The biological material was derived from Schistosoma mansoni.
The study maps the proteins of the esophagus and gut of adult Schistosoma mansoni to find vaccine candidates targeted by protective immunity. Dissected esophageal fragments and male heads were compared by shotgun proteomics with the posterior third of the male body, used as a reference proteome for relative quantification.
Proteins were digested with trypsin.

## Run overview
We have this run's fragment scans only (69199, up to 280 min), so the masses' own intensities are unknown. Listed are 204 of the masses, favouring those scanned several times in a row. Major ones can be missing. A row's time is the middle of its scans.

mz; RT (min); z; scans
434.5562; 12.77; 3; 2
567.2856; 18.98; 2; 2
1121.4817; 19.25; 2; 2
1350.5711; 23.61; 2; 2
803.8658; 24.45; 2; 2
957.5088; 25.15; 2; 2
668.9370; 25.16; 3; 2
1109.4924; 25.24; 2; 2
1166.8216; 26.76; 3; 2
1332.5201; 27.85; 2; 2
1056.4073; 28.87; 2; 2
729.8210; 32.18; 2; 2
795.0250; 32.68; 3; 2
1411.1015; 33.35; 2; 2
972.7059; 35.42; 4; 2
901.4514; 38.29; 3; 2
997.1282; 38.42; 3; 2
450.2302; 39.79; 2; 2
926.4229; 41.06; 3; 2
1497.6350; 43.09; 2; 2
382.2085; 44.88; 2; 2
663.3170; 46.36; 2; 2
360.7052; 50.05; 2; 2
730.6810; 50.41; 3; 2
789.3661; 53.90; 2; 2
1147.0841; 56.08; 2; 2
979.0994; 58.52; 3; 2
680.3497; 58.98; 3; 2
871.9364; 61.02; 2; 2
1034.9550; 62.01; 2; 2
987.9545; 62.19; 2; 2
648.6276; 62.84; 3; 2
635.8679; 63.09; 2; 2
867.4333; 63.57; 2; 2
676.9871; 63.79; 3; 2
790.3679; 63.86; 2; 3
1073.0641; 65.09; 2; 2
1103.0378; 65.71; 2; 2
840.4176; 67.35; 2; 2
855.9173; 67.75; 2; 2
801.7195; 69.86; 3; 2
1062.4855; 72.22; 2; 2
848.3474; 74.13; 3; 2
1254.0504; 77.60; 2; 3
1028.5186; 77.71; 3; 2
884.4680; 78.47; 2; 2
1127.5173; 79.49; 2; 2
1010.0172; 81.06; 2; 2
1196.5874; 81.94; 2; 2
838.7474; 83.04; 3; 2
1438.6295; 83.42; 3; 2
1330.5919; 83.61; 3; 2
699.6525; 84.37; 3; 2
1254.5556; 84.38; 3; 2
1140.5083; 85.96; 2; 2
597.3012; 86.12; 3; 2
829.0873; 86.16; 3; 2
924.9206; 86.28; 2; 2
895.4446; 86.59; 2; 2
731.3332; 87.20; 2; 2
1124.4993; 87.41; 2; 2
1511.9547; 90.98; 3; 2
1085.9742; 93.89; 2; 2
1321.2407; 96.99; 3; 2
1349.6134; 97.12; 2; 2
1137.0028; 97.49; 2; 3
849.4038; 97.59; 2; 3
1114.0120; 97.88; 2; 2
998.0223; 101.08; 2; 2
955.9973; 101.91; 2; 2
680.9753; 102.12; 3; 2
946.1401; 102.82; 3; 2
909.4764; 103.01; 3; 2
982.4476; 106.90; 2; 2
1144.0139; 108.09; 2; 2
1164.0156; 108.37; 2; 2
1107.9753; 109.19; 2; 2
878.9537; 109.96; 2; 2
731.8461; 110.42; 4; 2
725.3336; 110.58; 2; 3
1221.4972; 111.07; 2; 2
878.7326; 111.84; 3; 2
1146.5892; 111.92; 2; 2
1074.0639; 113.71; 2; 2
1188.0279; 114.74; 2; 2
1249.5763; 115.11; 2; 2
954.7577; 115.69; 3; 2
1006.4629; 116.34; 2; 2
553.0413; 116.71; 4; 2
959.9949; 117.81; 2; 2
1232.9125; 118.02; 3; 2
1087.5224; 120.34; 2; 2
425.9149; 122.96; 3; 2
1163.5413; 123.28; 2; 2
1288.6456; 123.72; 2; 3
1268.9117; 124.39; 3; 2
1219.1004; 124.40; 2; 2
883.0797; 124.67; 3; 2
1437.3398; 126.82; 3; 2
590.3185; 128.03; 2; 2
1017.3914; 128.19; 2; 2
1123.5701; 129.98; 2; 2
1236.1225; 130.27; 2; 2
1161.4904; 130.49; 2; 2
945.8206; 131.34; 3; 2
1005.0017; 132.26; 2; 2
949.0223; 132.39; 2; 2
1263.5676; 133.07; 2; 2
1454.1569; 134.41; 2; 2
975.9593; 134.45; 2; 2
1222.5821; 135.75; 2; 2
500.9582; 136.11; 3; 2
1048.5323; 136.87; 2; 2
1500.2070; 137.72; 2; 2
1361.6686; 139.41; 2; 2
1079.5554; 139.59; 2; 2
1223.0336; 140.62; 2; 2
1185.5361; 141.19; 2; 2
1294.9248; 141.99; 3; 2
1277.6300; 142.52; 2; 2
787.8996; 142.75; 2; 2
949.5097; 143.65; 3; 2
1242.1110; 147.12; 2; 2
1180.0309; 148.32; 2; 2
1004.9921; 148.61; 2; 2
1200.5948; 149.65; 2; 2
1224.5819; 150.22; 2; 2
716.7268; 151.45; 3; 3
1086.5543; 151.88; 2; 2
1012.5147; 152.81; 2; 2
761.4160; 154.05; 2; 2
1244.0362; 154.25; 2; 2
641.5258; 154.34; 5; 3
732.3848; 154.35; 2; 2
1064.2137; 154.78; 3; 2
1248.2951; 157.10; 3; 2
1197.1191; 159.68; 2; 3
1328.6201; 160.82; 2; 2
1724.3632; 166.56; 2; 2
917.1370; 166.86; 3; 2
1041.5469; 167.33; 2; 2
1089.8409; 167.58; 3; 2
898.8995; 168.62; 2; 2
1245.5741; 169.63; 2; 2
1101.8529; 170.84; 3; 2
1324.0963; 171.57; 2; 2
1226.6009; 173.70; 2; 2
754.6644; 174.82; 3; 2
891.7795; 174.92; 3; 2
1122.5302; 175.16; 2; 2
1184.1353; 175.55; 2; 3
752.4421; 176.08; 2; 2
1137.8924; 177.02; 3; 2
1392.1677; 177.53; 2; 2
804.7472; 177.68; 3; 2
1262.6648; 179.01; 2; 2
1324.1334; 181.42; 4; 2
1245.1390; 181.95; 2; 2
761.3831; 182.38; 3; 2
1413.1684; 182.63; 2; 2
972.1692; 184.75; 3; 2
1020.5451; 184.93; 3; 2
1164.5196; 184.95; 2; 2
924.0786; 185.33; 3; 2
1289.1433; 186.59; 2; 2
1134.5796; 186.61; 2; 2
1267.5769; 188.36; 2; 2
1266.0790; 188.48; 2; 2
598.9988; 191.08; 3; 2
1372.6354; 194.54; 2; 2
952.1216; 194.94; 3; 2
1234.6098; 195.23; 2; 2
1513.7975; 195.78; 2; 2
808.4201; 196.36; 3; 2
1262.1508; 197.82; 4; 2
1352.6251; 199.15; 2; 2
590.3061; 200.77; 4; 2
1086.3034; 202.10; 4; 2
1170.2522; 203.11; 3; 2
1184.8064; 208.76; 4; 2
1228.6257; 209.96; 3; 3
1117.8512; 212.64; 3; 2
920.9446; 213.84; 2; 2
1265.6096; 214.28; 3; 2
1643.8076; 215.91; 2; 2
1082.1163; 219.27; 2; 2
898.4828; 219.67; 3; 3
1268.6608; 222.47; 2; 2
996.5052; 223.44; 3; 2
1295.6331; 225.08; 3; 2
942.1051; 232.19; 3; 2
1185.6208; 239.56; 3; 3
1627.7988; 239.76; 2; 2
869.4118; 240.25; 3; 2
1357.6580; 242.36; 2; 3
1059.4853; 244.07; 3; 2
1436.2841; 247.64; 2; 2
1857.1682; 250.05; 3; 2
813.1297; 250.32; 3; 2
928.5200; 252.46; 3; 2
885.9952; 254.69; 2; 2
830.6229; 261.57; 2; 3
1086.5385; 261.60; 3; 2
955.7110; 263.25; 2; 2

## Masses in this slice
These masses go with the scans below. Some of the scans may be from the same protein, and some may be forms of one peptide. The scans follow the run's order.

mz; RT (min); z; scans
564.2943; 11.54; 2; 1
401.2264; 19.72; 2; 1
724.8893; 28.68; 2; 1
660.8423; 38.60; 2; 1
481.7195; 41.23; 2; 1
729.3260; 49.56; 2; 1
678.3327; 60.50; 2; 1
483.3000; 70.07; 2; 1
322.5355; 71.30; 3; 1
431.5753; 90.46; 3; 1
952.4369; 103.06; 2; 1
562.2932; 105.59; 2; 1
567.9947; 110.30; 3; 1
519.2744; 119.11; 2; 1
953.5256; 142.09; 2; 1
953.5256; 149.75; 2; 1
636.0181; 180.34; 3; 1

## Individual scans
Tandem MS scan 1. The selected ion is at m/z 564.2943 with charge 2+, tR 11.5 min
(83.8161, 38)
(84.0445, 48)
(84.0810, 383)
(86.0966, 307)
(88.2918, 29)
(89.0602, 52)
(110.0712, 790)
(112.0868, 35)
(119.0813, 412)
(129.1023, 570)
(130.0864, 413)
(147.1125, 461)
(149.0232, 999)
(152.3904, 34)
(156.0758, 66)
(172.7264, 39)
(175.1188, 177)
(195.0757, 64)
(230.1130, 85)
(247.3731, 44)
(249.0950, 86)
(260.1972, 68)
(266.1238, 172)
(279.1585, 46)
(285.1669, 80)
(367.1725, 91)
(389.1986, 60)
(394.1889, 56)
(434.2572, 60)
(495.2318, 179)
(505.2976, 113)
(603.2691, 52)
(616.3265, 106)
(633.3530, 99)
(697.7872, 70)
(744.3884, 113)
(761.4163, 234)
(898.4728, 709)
Plausible peptides:
* TQHQQASSLK (0.99)
Identified fragments: immonium H (110.0712) | y8 (898.4728) | y1-H2O (129.1023) | y1 (147.1125) | y1-NH3 (130.0864) | immonium K-NH3 (84.0810) | immonium L/I (86.0966) | y7 (761.4163) | b4 (495.2318) | internal QH (266.1238) | y5 (505.2976) | y7-NH3 (744.3884) | y6-NH3 (616.3265) | y6 (633.3530) | b3 (367.1725) | b2 (230.1130) | y2 (260.1972) | y4 (434.2572) | immonium Q-NH3 (84.0445)

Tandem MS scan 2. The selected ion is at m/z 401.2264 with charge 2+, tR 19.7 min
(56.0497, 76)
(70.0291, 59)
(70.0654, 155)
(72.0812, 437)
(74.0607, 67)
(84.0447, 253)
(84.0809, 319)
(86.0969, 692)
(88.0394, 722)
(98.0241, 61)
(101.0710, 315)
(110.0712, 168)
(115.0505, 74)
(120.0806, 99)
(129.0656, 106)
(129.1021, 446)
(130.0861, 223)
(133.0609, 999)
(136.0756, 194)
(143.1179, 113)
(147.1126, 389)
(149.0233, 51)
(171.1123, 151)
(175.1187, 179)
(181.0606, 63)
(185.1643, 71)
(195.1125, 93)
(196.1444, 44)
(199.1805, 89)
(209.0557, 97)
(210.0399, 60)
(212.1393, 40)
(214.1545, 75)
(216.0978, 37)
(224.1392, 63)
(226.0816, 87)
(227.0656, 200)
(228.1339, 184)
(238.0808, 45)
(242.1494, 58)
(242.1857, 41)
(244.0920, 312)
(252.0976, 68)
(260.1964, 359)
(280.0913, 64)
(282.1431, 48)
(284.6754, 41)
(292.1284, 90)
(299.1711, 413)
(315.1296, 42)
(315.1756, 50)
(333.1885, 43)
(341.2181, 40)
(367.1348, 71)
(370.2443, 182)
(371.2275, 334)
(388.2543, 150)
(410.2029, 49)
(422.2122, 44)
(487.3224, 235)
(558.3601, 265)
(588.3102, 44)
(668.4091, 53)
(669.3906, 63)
Plausible peptides:
* DQAVQLK (0.99)
Identified fragments: a1 (88.0394) | immonium L/I (86.0969) | y1-H2O (129.1021) | immonium V (72.0812) | internal QAV (299.1711) | y1 (147.1126) | y2 (260.1964) | y3-NH3 (371.2275) | immonium K-NH3 (84.0809) | immonium Q (101.0710) | b2 (244.0920) | y5 (558.3601) | immonium Q-NH3 (84.0447) | y4 (487.3224) | y1-NH3 (130.0861) | b2-NH3 (227.0656) | internal VQ (228.1339) | y3-H2O (370.2443) | internal AV (171.1123) | y3 (388.2543) | internal AV-CO (143.1179) | b2-H2O (226.0816) | internal QL-CO (214.1545) | y6-NH3 (669.3906) | internal QL (242.1494) | b3 (315.1296) | y2-H2O (242.1857) | internal VQL (341.2181) | a2 (216.0978)

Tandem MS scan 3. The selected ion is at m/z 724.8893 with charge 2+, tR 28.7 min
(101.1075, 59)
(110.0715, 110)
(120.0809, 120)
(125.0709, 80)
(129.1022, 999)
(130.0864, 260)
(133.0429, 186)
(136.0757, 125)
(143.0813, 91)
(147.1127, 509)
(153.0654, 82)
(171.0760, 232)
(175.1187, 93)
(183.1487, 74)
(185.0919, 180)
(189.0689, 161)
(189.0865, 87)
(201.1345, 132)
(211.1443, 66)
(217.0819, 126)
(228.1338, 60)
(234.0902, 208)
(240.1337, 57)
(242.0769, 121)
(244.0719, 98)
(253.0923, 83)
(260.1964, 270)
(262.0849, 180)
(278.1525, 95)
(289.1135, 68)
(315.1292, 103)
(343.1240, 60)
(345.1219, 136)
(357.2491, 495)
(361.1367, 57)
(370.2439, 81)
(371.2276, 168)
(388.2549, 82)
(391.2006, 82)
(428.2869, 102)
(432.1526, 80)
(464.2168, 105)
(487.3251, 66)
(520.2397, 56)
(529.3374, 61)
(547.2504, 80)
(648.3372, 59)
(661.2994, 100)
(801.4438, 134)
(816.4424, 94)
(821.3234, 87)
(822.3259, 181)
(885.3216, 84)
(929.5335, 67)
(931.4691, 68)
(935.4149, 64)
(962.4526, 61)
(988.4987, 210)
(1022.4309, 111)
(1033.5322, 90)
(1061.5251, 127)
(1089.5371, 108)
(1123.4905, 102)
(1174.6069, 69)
Relative to scan 2, this peptide measures about 647.33 Da heavier. The peaks in common include that scan's y1, y2, y3 and y4. Moved by the same mass: scan 2's b3 to 962.4526 (b8 here).
Plausible peptides:
* KFDEKDQAVQLK (0.99)
Identified fragments: y1-H2O (129.1022) | y1 (147.1127) | y2 (260.1964) | y1-NH3 (130.0864) | y3-NH3 (371.2276) | y7 (801.4438) | b9 (1061.5251) | immonium F (120.0809) | internal DQA (315.1292) | a9 (1033.5322) | y3 (388.2549) | b3 (391.2006) | y3-H2O (370.2439) | y8 (929.5335) | y4 (487.3251) | b8 (962.4526) | b5 (648.3372) | a1 (101.1075) | b4 (520.2397)

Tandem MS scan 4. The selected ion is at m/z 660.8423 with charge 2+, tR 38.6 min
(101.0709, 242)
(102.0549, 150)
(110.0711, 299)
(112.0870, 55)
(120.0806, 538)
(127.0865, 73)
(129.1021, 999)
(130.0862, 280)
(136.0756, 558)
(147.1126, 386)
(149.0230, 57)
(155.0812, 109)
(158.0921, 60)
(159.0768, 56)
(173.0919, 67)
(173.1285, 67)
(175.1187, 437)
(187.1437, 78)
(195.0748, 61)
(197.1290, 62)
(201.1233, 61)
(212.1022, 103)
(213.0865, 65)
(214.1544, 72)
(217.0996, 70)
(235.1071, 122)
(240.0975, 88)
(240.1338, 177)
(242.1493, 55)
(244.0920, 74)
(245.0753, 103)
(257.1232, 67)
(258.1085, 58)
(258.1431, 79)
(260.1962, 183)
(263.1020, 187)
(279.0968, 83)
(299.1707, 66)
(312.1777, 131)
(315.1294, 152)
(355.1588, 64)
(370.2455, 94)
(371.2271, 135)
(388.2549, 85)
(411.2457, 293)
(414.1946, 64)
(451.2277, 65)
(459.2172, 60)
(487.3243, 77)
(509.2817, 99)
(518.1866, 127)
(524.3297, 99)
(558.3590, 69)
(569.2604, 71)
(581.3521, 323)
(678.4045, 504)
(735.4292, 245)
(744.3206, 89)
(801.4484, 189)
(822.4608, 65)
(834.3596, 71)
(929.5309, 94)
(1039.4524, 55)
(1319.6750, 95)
Compared with scan 3, this peptide measures about 128.09 Da lighter. The peaks in common include scan 3's y1, y2, y3, y4, y7 and y8. Shifted by that mass: that scan's b3 to 263.1020 (b2 here), b8 to 834.3596 (b7 here).
Plausible peptides:
* FDEKDQAVQLK (0.99)
Identified fragments: y1-H2O (129.1021) | immonium F (120.0806) | y1 (147.1126) | y1-NH3 (130.0862) | immonium Q (101.0709) | y7 (801.4484) | b2 (263.1020) | y2 (260.1962) | internal DQA (315.1294) | immonium E (102.0549) | y3-NH3 (371.2271) | a2 (235.1071) | y8 (929.5309) | y3-H2O (370.2455) | y3 (388.2549) | y4 (487.3243) | b7 (834.3596) | y5 (558.3590) | internal QAV (299.1707) | internal DQAV (414.1946)

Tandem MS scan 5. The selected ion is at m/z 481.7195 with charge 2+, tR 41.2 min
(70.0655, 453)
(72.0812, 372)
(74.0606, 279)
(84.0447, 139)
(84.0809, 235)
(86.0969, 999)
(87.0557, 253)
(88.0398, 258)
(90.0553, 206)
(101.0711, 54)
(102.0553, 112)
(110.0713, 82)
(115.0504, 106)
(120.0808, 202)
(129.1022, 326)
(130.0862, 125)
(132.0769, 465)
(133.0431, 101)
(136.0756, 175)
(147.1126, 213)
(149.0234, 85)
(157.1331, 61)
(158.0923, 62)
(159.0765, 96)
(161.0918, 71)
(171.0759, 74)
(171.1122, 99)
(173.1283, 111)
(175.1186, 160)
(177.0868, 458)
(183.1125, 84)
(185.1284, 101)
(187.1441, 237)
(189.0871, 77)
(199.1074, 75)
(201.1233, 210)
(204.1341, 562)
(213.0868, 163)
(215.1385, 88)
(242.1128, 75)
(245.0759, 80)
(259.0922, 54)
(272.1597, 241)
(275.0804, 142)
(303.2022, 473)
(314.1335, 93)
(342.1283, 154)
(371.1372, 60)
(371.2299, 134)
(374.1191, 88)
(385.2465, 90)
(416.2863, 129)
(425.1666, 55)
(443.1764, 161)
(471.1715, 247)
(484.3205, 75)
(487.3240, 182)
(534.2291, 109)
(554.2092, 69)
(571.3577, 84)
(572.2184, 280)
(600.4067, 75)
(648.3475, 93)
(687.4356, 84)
Plausible peptides:
* TPDEEITSA (0.99)
Identified fragments: immonium L/I (86.0969) | y2 (177.0868) | immonium P (70.0655) | b5 (572.2184) | a1 (74.0606) | immonium D (88.0398) | internal PDEE (471.1715) | y1 (90.0553) | b4 (443.1764) | internal PDE (342.1283) | immonium E-H2O (84.0447) | immonium E (102.0553) | a2 (171.1122) | y2-H2O (159.0765) | b3 (314.1335) | internal DEE (374.1191) | b2 (199.1074) | b5-H2O (554.2092) | b4-H2O (425.1666)
Probably mixed in: NC[Carbamidomethyl]SLAIVGK, 2+, precursor 481.26. Ions: y1 (147.1126) | y2 (204.1341) | b2 (275.0804) | y3 (303.2022) | y4 (416.2863) | y5 (487.3240) | y6 (600.4067) | y7 (687.4356)

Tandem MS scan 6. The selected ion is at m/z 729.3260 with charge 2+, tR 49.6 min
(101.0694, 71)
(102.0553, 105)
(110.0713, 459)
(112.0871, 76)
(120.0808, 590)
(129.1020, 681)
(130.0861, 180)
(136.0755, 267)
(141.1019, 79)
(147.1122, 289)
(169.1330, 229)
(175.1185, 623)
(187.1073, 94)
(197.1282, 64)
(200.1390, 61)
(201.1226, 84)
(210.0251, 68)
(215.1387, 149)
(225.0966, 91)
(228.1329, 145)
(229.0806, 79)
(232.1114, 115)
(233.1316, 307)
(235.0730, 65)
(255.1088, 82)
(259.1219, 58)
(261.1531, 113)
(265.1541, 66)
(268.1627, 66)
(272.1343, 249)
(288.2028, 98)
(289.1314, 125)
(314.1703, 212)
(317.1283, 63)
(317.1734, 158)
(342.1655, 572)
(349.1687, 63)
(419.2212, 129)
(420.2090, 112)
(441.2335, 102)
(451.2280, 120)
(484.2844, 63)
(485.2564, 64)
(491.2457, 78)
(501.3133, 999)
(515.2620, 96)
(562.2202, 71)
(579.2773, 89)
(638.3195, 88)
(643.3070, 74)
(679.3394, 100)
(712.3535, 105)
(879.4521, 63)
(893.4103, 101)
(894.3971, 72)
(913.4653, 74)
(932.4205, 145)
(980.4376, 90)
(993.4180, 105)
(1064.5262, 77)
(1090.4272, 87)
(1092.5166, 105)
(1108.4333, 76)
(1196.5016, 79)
Plausible peptides:
* GSFWSSYSHSANK (0.99)
Identified fragments: y1-H2O (129.1020) | immonium F (120.0808) | immonium H (110.0713) | y1 (147.1122) | immonium Y (136.0755) | y1-NH3 (130.0861) | y4 (419.2212) | y2 (261.1531) | y8 (893.4103) | y9 (980.4376) | b10-H2O (1108.4333) | y6 (643.3070)

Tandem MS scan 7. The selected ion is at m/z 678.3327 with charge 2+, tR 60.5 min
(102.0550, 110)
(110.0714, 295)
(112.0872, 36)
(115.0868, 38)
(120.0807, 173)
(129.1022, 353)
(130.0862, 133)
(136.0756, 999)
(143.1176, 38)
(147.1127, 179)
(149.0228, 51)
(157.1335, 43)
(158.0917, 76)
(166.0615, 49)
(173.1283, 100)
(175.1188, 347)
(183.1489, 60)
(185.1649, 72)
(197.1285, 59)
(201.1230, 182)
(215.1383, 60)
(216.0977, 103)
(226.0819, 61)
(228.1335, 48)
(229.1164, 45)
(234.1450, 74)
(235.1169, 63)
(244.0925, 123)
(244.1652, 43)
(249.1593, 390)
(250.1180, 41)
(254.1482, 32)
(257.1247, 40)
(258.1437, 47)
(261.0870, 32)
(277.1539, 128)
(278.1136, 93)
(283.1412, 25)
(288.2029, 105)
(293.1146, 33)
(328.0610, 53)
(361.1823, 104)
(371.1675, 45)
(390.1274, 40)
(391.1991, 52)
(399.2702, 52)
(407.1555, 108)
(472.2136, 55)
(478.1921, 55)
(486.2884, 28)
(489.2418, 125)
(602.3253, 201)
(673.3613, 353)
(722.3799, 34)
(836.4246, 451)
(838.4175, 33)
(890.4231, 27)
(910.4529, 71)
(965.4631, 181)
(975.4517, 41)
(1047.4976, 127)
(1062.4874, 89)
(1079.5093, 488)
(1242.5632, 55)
Plausible peptides:
* LYNEYAIQGER (0.99)
Identified fragments: immonium Y (136.0756) | y9 (1079.5093) | y7 (836.4246) | a2 (249.1593) | y6 (673.3613) | y1 (175.1188) | y5 (602.3253) | y8 (965.4631) | b2 (277.1539) | y4 (489.2418) | internal NE (244.0925) | immonium E (102.0550) | internal YNE (407.1555) | y3 (361.1823) | internal NE-CO (216.0977) | internal YN (278.1136) | y9-NH3 (1062.4874) | y1-NH3 (158.0917) | internal NE-H2O (226.0819) | internal NEYA (478.1921) | y4-NH3 (472.2136) | y10 (1242.5632) | b3 (391.1991) | internal YN-CO (250.1180) | immonium R-NH3 (112.0872) | internal EY (293.1146)

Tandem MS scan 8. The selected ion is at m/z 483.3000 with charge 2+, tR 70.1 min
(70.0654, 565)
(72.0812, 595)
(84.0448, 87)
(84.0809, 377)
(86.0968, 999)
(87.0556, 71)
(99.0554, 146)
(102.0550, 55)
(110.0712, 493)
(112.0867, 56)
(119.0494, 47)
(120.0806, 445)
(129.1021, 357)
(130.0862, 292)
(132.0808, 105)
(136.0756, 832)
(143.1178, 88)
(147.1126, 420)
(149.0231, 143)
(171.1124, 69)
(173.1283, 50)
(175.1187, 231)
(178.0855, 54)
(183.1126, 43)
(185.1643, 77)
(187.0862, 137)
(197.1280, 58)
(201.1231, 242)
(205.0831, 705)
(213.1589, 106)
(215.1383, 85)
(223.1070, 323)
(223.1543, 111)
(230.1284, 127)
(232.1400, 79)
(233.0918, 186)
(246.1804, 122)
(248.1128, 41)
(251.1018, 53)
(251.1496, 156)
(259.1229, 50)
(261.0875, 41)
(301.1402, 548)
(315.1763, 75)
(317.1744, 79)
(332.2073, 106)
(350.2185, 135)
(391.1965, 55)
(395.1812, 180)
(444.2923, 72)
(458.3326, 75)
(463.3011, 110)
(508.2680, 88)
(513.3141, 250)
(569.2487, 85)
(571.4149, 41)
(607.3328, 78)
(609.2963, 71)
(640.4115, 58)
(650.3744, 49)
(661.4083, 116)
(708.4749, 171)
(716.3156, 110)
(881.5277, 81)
Plausible peptides:
* AWHIVIVK (0.99)
Identified fragments: immonium L/I (86.0968) | immonium V (72.0812) | immonium H (110.0712) | y1 (147.1126) | immonium K-NH3 (84.0809) | y1-H2O (129.1021) | y1-NH3 (130.0862) | b3 (395.1812) | y6 (708.4749) | internal HIV (350.2185) | a2 (230.1284) | y2 (246.1804) | internal HIVI (463.3011) | b4 (508.2680) | b5 (607.3328) | y4 (458.3326) | y5 (571.4149)

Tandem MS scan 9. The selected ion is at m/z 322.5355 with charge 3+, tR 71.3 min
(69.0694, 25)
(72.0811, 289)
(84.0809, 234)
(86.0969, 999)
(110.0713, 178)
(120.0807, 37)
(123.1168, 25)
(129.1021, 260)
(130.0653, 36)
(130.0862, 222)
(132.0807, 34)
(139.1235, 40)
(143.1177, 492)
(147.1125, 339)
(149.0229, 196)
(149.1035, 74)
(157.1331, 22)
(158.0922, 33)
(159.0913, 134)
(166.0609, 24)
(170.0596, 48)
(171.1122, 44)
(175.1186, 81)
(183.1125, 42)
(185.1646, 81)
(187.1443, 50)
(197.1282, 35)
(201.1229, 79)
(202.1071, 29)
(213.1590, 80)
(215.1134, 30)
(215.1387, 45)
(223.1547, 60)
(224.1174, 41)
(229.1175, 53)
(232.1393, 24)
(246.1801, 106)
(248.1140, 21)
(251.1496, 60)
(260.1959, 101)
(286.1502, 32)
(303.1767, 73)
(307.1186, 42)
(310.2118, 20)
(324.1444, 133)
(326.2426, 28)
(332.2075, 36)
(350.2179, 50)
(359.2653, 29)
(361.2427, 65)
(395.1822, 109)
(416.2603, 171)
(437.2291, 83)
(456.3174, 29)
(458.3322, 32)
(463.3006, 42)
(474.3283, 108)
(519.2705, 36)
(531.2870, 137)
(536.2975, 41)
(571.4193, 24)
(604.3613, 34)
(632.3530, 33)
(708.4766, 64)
The same neutral mass as scan 8, in a different charge state. Shared peaks include that scan's b3, y1, y2, y4, y5 and y6.
Plausible peptides:
* AWHIVIVK (0.99)
Identified fragments: immonium L/I (86.0969) | y1 (147.1125) | immonium V (72.0811) | y1-H2O (129.1021) | immonium K-NH3 (84.0809) | y1-NH3 (130.0862) | immonium H (110.0713) | immonium W (159.0913) | internal WH (324.1444) | b3 (395.1822) | y2 (246.1801) | internal WHI (437.2291) | internal IV-CO (185.1646) | internal IV (213.1590) | y6 (708.4766) | internal HI-CO (223.1547) | internal HI (251.1496) | internal HIV (350.2179) | internal HIVI (463.3006) | internal WHIV (536.2975) | y4 (458.3322) | y3 (359.2653) | internal IVI (326.2426) | y5 (571.4193)

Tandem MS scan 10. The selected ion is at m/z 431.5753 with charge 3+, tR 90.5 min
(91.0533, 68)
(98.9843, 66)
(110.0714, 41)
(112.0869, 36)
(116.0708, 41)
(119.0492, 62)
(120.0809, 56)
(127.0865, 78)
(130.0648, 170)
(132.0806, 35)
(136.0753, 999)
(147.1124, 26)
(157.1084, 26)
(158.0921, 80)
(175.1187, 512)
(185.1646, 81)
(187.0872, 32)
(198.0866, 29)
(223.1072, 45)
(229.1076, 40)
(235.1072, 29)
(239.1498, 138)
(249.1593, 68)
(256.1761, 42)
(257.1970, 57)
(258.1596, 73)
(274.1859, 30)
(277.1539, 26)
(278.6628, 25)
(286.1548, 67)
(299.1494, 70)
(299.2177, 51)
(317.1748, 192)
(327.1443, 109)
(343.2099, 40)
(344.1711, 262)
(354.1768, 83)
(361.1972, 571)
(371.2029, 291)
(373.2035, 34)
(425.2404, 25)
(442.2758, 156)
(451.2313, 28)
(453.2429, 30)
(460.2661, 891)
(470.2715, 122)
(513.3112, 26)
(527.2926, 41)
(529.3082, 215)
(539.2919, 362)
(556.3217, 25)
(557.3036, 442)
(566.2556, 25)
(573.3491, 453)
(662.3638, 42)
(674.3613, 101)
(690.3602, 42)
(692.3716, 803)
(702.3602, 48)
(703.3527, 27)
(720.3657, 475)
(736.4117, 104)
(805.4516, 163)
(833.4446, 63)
Plausible peptides:
* VRDVSYLVWR (0.99)
Identified fragments: immonium Y (136.0753) | y3 (460.2661) | a6 (692.3716) | y2 (361.1972) | y1 (175.1187) | b6 (720.3657) | y4 (573.3491) | b5 (557.3036) | b5-H2O (539.2919) | b3 (371.2029) | y2-NH3 (344.1711) | a5 (529.3082) | a7 (805.4516) | a4 (442.2758) | b2-NH3 (239.1498) | b4 (470.2715) | y5 (736.4117) | b3-NH3 (354.1768) | y1-NH3 (158.0921) | internal VW-CO (258.1596) | internal YL-CO (249.1593) | internal VW (286.1548) | b7 (833.4446) | b2-NH3^2 (120.0809) | b6-H2O (702.3602) | b2 (256.1761) | a3 (343.2099) | immonium R-NH3 (112.0869) | b4-NH3 (453.2429) | y1-H2O (157.1084) | internal YL (277.1539) | y4-NH3^2 (278.6628) | y4-NH3 (556.3217)

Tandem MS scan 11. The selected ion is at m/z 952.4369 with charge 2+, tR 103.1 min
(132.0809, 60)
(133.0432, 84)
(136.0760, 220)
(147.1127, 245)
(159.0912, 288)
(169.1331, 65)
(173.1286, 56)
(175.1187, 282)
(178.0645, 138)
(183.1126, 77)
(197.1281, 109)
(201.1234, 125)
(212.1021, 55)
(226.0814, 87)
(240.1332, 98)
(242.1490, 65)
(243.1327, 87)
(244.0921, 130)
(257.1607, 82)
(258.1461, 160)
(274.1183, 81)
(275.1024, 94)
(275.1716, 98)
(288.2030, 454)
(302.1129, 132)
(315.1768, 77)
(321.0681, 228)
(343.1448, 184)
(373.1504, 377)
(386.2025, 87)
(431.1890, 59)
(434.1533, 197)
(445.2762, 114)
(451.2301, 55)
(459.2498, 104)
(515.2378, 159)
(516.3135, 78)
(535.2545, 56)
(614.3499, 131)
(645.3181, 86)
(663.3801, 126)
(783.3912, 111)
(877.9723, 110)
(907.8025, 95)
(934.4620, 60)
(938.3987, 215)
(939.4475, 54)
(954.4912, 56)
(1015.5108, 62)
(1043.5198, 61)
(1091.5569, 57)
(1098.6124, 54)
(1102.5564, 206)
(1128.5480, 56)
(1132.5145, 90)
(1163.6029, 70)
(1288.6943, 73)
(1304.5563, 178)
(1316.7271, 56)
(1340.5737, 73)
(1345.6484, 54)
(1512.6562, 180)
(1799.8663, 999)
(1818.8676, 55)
Plausible peptides:
* AWDWNESGTGHFAGIQK (0.99)
Identified fragments: b3 (373.1504) | immonium W (159.0912) | y1 (147.1127) | y11 (1102.5564) | y2-NH3 (258.1461) | y6 (663.3801) | y4 (445.2762) | y2 (275.1716) | y2-H2O (257.1607) | y5 (516.3135) | internal AGI (242.1490) | y13 (1345.6484)

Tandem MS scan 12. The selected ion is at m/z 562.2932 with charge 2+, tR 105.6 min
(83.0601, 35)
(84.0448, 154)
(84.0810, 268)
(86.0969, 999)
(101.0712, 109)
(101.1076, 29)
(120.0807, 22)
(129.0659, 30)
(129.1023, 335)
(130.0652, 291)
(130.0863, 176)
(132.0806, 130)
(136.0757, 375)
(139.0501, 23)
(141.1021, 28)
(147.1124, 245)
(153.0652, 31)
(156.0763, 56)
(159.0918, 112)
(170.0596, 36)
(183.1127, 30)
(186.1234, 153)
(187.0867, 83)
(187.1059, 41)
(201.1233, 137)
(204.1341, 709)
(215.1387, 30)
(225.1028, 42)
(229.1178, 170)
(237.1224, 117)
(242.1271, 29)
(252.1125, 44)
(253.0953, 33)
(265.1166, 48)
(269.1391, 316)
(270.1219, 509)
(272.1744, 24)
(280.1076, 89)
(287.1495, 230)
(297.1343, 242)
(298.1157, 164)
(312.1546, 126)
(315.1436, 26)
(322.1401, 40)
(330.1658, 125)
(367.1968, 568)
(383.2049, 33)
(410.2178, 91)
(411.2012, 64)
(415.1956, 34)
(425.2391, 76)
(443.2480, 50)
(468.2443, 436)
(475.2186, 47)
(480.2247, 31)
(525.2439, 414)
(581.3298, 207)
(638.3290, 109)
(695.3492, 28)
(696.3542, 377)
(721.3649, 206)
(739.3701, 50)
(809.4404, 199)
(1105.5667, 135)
Plausible peptides:
* QWLDITYGK (0.99)
Identified fragments: immonium L/I (86.0969) | y2 (204.1341) | y3 (367.1968) | y4 (468.2443) | b4-H2O (525.2439) | y6 (696.3542) | immonium Y (136.0757) | y1-H2O (129.1023) | immonium K-NH3 (84.0810) | y1 (147.1124) | b2-H2O (297.1343) | a2 (287.1495) | y5 (581.3298) | y7 (809.4404) | y1-NH3 (130.0863) | internal LD (229.1178) | b2-NH3 (298.1157) | immonium Q-NH3 (84.0448) | y2-H2O (186.1234) | internal LD-CO (201.1233) | internal DIT-H2O (312.1546) | internal DIT (330.1658) | internal TY-CO (237.1224) | immonium W (159.0918) | a1 (101.0712) | b5-H2O (638.3290) | b3-H2O (410.2178) | b3-NH3 (411.2012) | internal LDIT (443.2480) | b6-H2O (739.3701) | internal TY (265.1166) | y2-NH3 (187.1059) | internal TYG (322.1401) | internal WLD (415.1956) | internal IT (215.1387) | immonium K (101.1076) | b2 (315.1436)

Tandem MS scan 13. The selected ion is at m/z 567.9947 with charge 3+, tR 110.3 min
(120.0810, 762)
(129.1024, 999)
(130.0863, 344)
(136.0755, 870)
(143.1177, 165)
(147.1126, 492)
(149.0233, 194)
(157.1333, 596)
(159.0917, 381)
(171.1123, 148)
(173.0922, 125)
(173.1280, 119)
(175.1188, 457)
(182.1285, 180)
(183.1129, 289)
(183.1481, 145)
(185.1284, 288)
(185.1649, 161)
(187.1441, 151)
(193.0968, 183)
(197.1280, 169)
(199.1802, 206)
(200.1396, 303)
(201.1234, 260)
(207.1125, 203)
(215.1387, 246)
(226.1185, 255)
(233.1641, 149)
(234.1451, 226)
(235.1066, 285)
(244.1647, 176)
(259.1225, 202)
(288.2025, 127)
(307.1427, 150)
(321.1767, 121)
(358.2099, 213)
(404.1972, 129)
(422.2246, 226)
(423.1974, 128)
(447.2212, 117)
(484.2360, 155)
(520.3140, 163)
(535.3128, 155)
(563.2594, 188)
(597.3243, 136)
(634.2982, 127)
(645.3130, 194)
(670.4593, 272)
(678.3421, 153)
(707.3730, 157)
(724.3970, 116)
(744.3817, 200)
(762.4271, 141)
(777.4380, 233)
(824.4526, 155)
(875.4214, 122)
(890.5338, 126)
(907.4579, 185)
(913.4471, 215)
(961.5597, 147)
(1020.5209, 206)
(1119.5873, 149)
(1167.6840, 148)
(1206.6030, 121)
Plausible peptides:
* QVAISNKAIELLTSSK (0.99)
Identified fragments: y1-H2O (129.1024) | y1 (147.1126) | y1-NH3 (130.0863) | a2 (200.1396) | y7 (777.4380) | y4 (422.2246) | y2 (234.1451) | y5 (535.3128) | b11 (1167.6840) | y9 (961.5597) | y8 (890.5338) | y3 (321.1767) | b7-NH3 (724.3970)

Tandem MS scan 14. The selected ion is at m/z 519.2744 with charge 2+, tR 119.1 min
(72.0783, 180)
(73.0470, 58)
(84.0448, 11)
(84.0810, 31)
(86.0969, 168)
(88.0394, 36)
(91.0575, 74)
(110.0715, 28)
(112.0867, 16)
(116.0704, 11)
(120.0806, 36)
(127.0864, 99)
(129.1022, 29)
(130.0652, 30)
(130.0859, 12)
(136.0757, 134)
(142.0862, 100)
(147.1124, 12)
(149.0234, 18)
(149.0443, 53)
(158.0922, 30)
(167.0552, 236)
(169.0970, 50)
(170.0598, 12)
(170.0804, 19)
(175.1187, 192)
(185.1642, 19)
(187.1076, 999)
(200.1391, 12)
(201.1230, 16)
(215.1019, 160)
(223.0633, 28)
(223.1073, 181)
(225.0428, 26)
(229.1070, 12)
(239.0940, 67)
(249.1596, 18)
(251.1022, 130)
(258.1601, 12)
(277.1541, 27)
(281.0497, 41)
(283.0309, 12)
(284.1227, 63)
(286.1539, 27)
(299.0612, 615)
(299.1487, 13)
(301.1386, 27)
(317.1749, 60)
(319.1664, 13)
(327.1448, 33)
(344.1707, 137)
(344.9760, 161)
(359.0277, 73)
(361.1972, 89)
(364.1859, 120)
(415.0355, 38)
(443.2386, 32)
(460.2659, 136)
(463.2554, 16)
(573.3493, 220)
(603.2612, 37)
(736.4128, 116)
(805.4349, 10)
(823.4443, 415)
Relative to scan 10, this peptide measures about 255.17 Da lighter. The peaks in common include scan 10's y1, y2, y3, y4 and y5. Shifted by that mass: that scan's b4 to 215.1019 (b2 here).
Plausible peptides:
* DVSYLVWR (0.99)
Identified fragments: a2 (187.1076) | y6 (823.4443) | y4 (573.3493) | y1 (175.1187) | internal SY-CO (223.1073) | immonium L/I (86.0969) | b2 (215.1019) | y2-NH3 (344.1707) | y3 (460.2659) | immonium Y (136.0757) | internal SY (251.1022) | internal SYL (364.1859) | y5 (736.4128) | y2 (361.1972) | b3-H2O (284.1227) | a1 (88.0394) | y3-NH3 (443.2386) | y1-NH3 (158.0922) | internal YL (277.1541) | internal VW (286.1539) | internal YL-CO (249.1596) | immonium R-NH3 (112.0867) | internal VSYL (463.2554) | internal VW-CO (258.1601) | y6-H2O (805.4349)

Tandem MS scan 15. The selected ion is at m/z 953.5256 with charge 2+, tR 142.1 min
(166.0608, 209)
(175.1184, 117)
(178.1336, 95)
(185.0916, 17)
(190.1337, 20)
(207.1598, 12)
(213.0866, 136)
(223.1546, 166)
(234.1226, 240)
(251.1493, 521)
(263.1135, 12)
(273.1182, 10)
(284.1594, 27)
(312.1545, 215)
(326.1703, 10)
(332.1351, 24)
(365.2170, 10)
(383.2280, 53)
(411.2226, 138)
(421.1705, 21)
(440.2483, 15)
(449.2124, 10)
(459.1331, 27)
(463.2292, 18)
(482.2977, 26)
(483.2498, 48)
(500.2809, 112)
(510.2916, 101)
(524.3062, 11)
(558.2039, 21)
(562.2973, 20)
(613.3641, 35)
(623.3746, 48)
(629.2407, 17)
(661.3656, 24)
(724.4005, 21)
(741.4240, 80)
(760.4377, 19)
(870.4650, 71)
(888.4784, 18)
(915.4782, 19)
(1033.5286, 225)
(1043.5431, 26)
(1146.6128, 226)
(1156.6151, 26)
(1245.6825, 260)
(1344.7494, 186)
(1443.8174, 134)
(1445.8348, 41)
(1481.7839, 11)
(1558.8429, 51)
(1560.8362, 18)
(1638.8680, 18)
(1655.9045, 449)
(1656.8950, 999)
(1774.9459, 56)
Plausible peptides:
* LHPDVVVIYEQLPLDR (0.99)
Identified fragments: b2 (251.1493) | y14 (1655.9045) | y10 (1245.6825) | y9 (1146.6128) | y8 (1033.5286) | internal PDV (312.1545) | y11 (1344.7494) | a2 (223.1546) | internal PDVV (411.2226) | internal PD (213.0866) | y12 (1443.8174) | y1 (175.1184) | y4 (500.2809) | internal PDVVV (510.2916) | y6 (741.4240) | y7 (870.4650) | y15-H2O (1774.9459) | y13 (1558.8429) | internal PDVVVI (623.3746) | y4-NH3 (483.2498) | y5 (613.3641) | b6 (661.3656) | internal YEQ (421.1705) | y6-NH3 (724.4005) | b5 (562.2973) | b7 (760.4377) | b4 (463.2292) | y14-NH3 (1638.8680) | internal PD-CO (185.0916) | y2-NH3 (273.1182) | internal HPDV (449.2124) | internal PLD (326.1703)

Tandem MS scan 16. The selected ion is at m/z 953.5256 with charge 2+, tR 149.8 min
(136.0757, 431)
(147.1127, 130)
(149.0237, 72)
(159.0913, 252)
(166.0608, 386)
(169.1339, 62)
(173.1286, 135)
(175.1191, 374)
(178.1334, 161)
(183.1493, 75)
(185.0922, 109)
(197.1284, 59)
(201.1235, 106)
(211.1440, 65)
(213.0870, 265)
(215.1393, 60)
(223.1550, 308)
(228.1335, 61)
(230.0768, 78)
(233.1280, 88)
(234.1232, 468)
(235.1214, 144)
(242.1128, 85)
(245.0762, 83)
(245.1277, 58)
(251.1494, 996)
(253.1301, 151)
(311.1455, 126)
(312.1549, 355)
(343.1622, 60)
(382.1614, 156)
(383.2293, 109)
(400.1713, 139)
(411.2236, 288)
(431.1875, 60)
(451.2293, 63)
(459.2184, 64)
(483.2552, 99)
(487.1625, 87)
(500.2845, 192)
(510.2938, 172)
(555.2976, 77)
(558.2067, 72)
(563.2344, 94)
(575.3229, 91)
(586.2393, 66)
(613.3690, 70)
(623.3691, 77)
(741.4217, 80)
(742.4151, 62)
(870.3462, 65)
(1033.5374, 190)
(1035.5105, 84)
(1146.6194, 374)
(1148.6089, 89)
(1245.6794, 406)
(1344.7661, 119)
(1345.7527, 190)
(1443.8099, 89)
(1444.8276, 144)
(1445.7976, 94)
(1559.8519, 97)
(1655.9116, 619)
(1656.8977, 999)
The same precursor as scan 15, but 8 min later. The peaks in common include that scan's y5, y6, y8, y9, y10, y11, y12 and y14.
Plausible peptides:
* LHPDVVVIYEQLPLDR (0.99)
Identified fragments: b2 (251.1494) | y14 (1655.9116) | immonium Y (136.0757) | y10 (1245.6794) | y1 (175.1191) | y9 (1146.6194) | internal PDV (312.1549) | a2 (223.1550) | internal PDVV (411.2236) | y4 (500.2845) | y8 (1033.5374) | internal PDVVV (510.2938) | y11 (1344.7661) | y4-NH3 (483.2552) | y12 (1443.8099) | y6 (741.4217) | y5 (613.3690) | b7-H2O (742.4151)

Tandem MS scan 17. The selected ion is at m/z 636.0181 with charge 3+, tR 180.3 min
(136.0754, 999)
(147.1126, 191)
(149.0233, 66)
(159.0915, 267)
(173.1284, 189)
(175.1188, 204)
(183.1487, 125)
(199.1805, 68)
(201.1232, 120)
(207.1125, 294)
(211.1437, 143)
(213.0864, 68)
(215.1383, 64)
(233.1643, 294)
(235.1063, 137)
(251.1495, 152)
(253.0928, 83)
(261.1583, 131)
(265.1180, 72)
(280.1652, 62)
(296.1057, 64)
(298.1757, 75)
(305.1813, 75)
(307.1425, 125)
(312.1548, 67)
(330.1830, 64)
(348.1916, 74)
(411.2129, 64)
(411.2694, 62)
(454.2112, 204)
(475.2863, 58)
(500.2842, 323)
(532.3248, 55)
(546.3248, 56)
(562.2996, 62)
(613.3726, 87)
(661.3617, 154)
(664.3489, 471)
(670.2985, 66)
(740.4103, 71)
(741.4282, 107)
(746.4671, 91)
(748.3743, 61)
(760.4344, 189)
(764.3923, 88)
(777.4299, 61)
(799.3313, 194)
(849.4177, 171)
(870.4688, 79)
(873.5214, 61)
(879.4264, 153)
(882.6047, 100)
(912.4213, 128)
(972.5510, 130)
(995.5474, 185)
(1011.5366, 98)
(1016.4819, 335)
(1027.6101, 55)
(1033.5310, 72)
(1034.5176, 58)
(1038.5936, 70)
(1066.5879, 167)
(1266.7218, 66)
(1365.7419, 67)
Same neutral mass as scan 15, at another charge, but 38 min later. Shared peaks include that scan's b6, b7, y1, y4, y5, y6, y7 and y8.
Plausible peptides:
* LHPDVVVIYEQLPLDR (0.99)
Identified fragments: immonium Y (136.0754) | y4 (500.2842) | y1 (175.1188) | b7 (760.4344) | b6 (661.3617) | b2 (251.1495) | y6 (741.4282) | y5 (613.3726) | y7 (870.4688) | y8 (1033.5310) | internal PDV (312.1548) | b5 (562.2996) | b8 (873.5214)
Probably mixed in: YAIDRPSLIAEWLHDSMAGLGTK, 4+, precursor 636.83. Ions: y1 (147.1126) | b2 (235.1063) | y3 (305.1813) | b3 (348.1916) | y5 (475.2863) | y6 (546.3248) | y8 (764.3923) | y9 (879.4264) | y10 (1016.4819)

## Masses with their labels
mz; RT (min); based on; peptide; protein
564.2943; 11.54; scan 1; TQHQQASSLK; Sm 20.8
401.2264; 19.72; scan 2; DQAVQLK; Sm 20.8
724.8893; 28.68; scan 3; KFDEKDQAVQLK; Sm 20.8
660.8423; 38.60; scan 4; FDEKDQAVQLK; Sm 20.8
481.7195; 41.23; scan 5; TPDEEITSA; Sm 20.8
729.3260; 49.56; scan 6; GSFWSSYSHSANK; Sm 20.8
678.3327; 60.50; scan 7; LYNEYAIQGER; Mth938 domain-containing protein (G4VND7)
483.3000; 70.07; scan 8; AWHIVIVK; Sm 20.8
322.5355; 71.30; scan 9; AWHIVIVK; Sm 20.8
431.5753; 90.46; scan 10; VRDVSYLVWR; Sm 20.8
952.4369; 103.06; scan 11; AWDWNESGTGHFAGIQK; Mth938 domain-containing protein (G4VND7)
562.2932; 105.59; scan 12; QWLDITYGK; Sm 20.8
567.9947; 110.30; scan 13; QVAISNKAIELLTSSK; Sm 20.8
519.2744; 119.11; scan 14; DVSYLVWR; Sm 20.8
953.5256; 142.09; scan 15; LHPDVVVIYEQLPLDR; Sm 20.8
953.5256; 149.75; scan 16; LHPDVVVIYEQLPLDR; Sm 20.8
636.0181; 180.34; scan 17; LHPDVVVIYEQLPLDR; Sm 20.8

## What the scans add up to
- Scans 1, 2, 3, 4, 5, 6, 8, 9, 10, 12, 13, 14, 15, 16 and 17: 12 peptides of Sm 20.8 (Sm 20.8, P91804). These scans cover residues 74-157 and 163-181 of its 181 residues.
- Scans 7 and 11: 2 peptides of Mth938 domain-containing protein (G4VND7). These scans cover residues 47-63 and 117-127 of its 136 residues.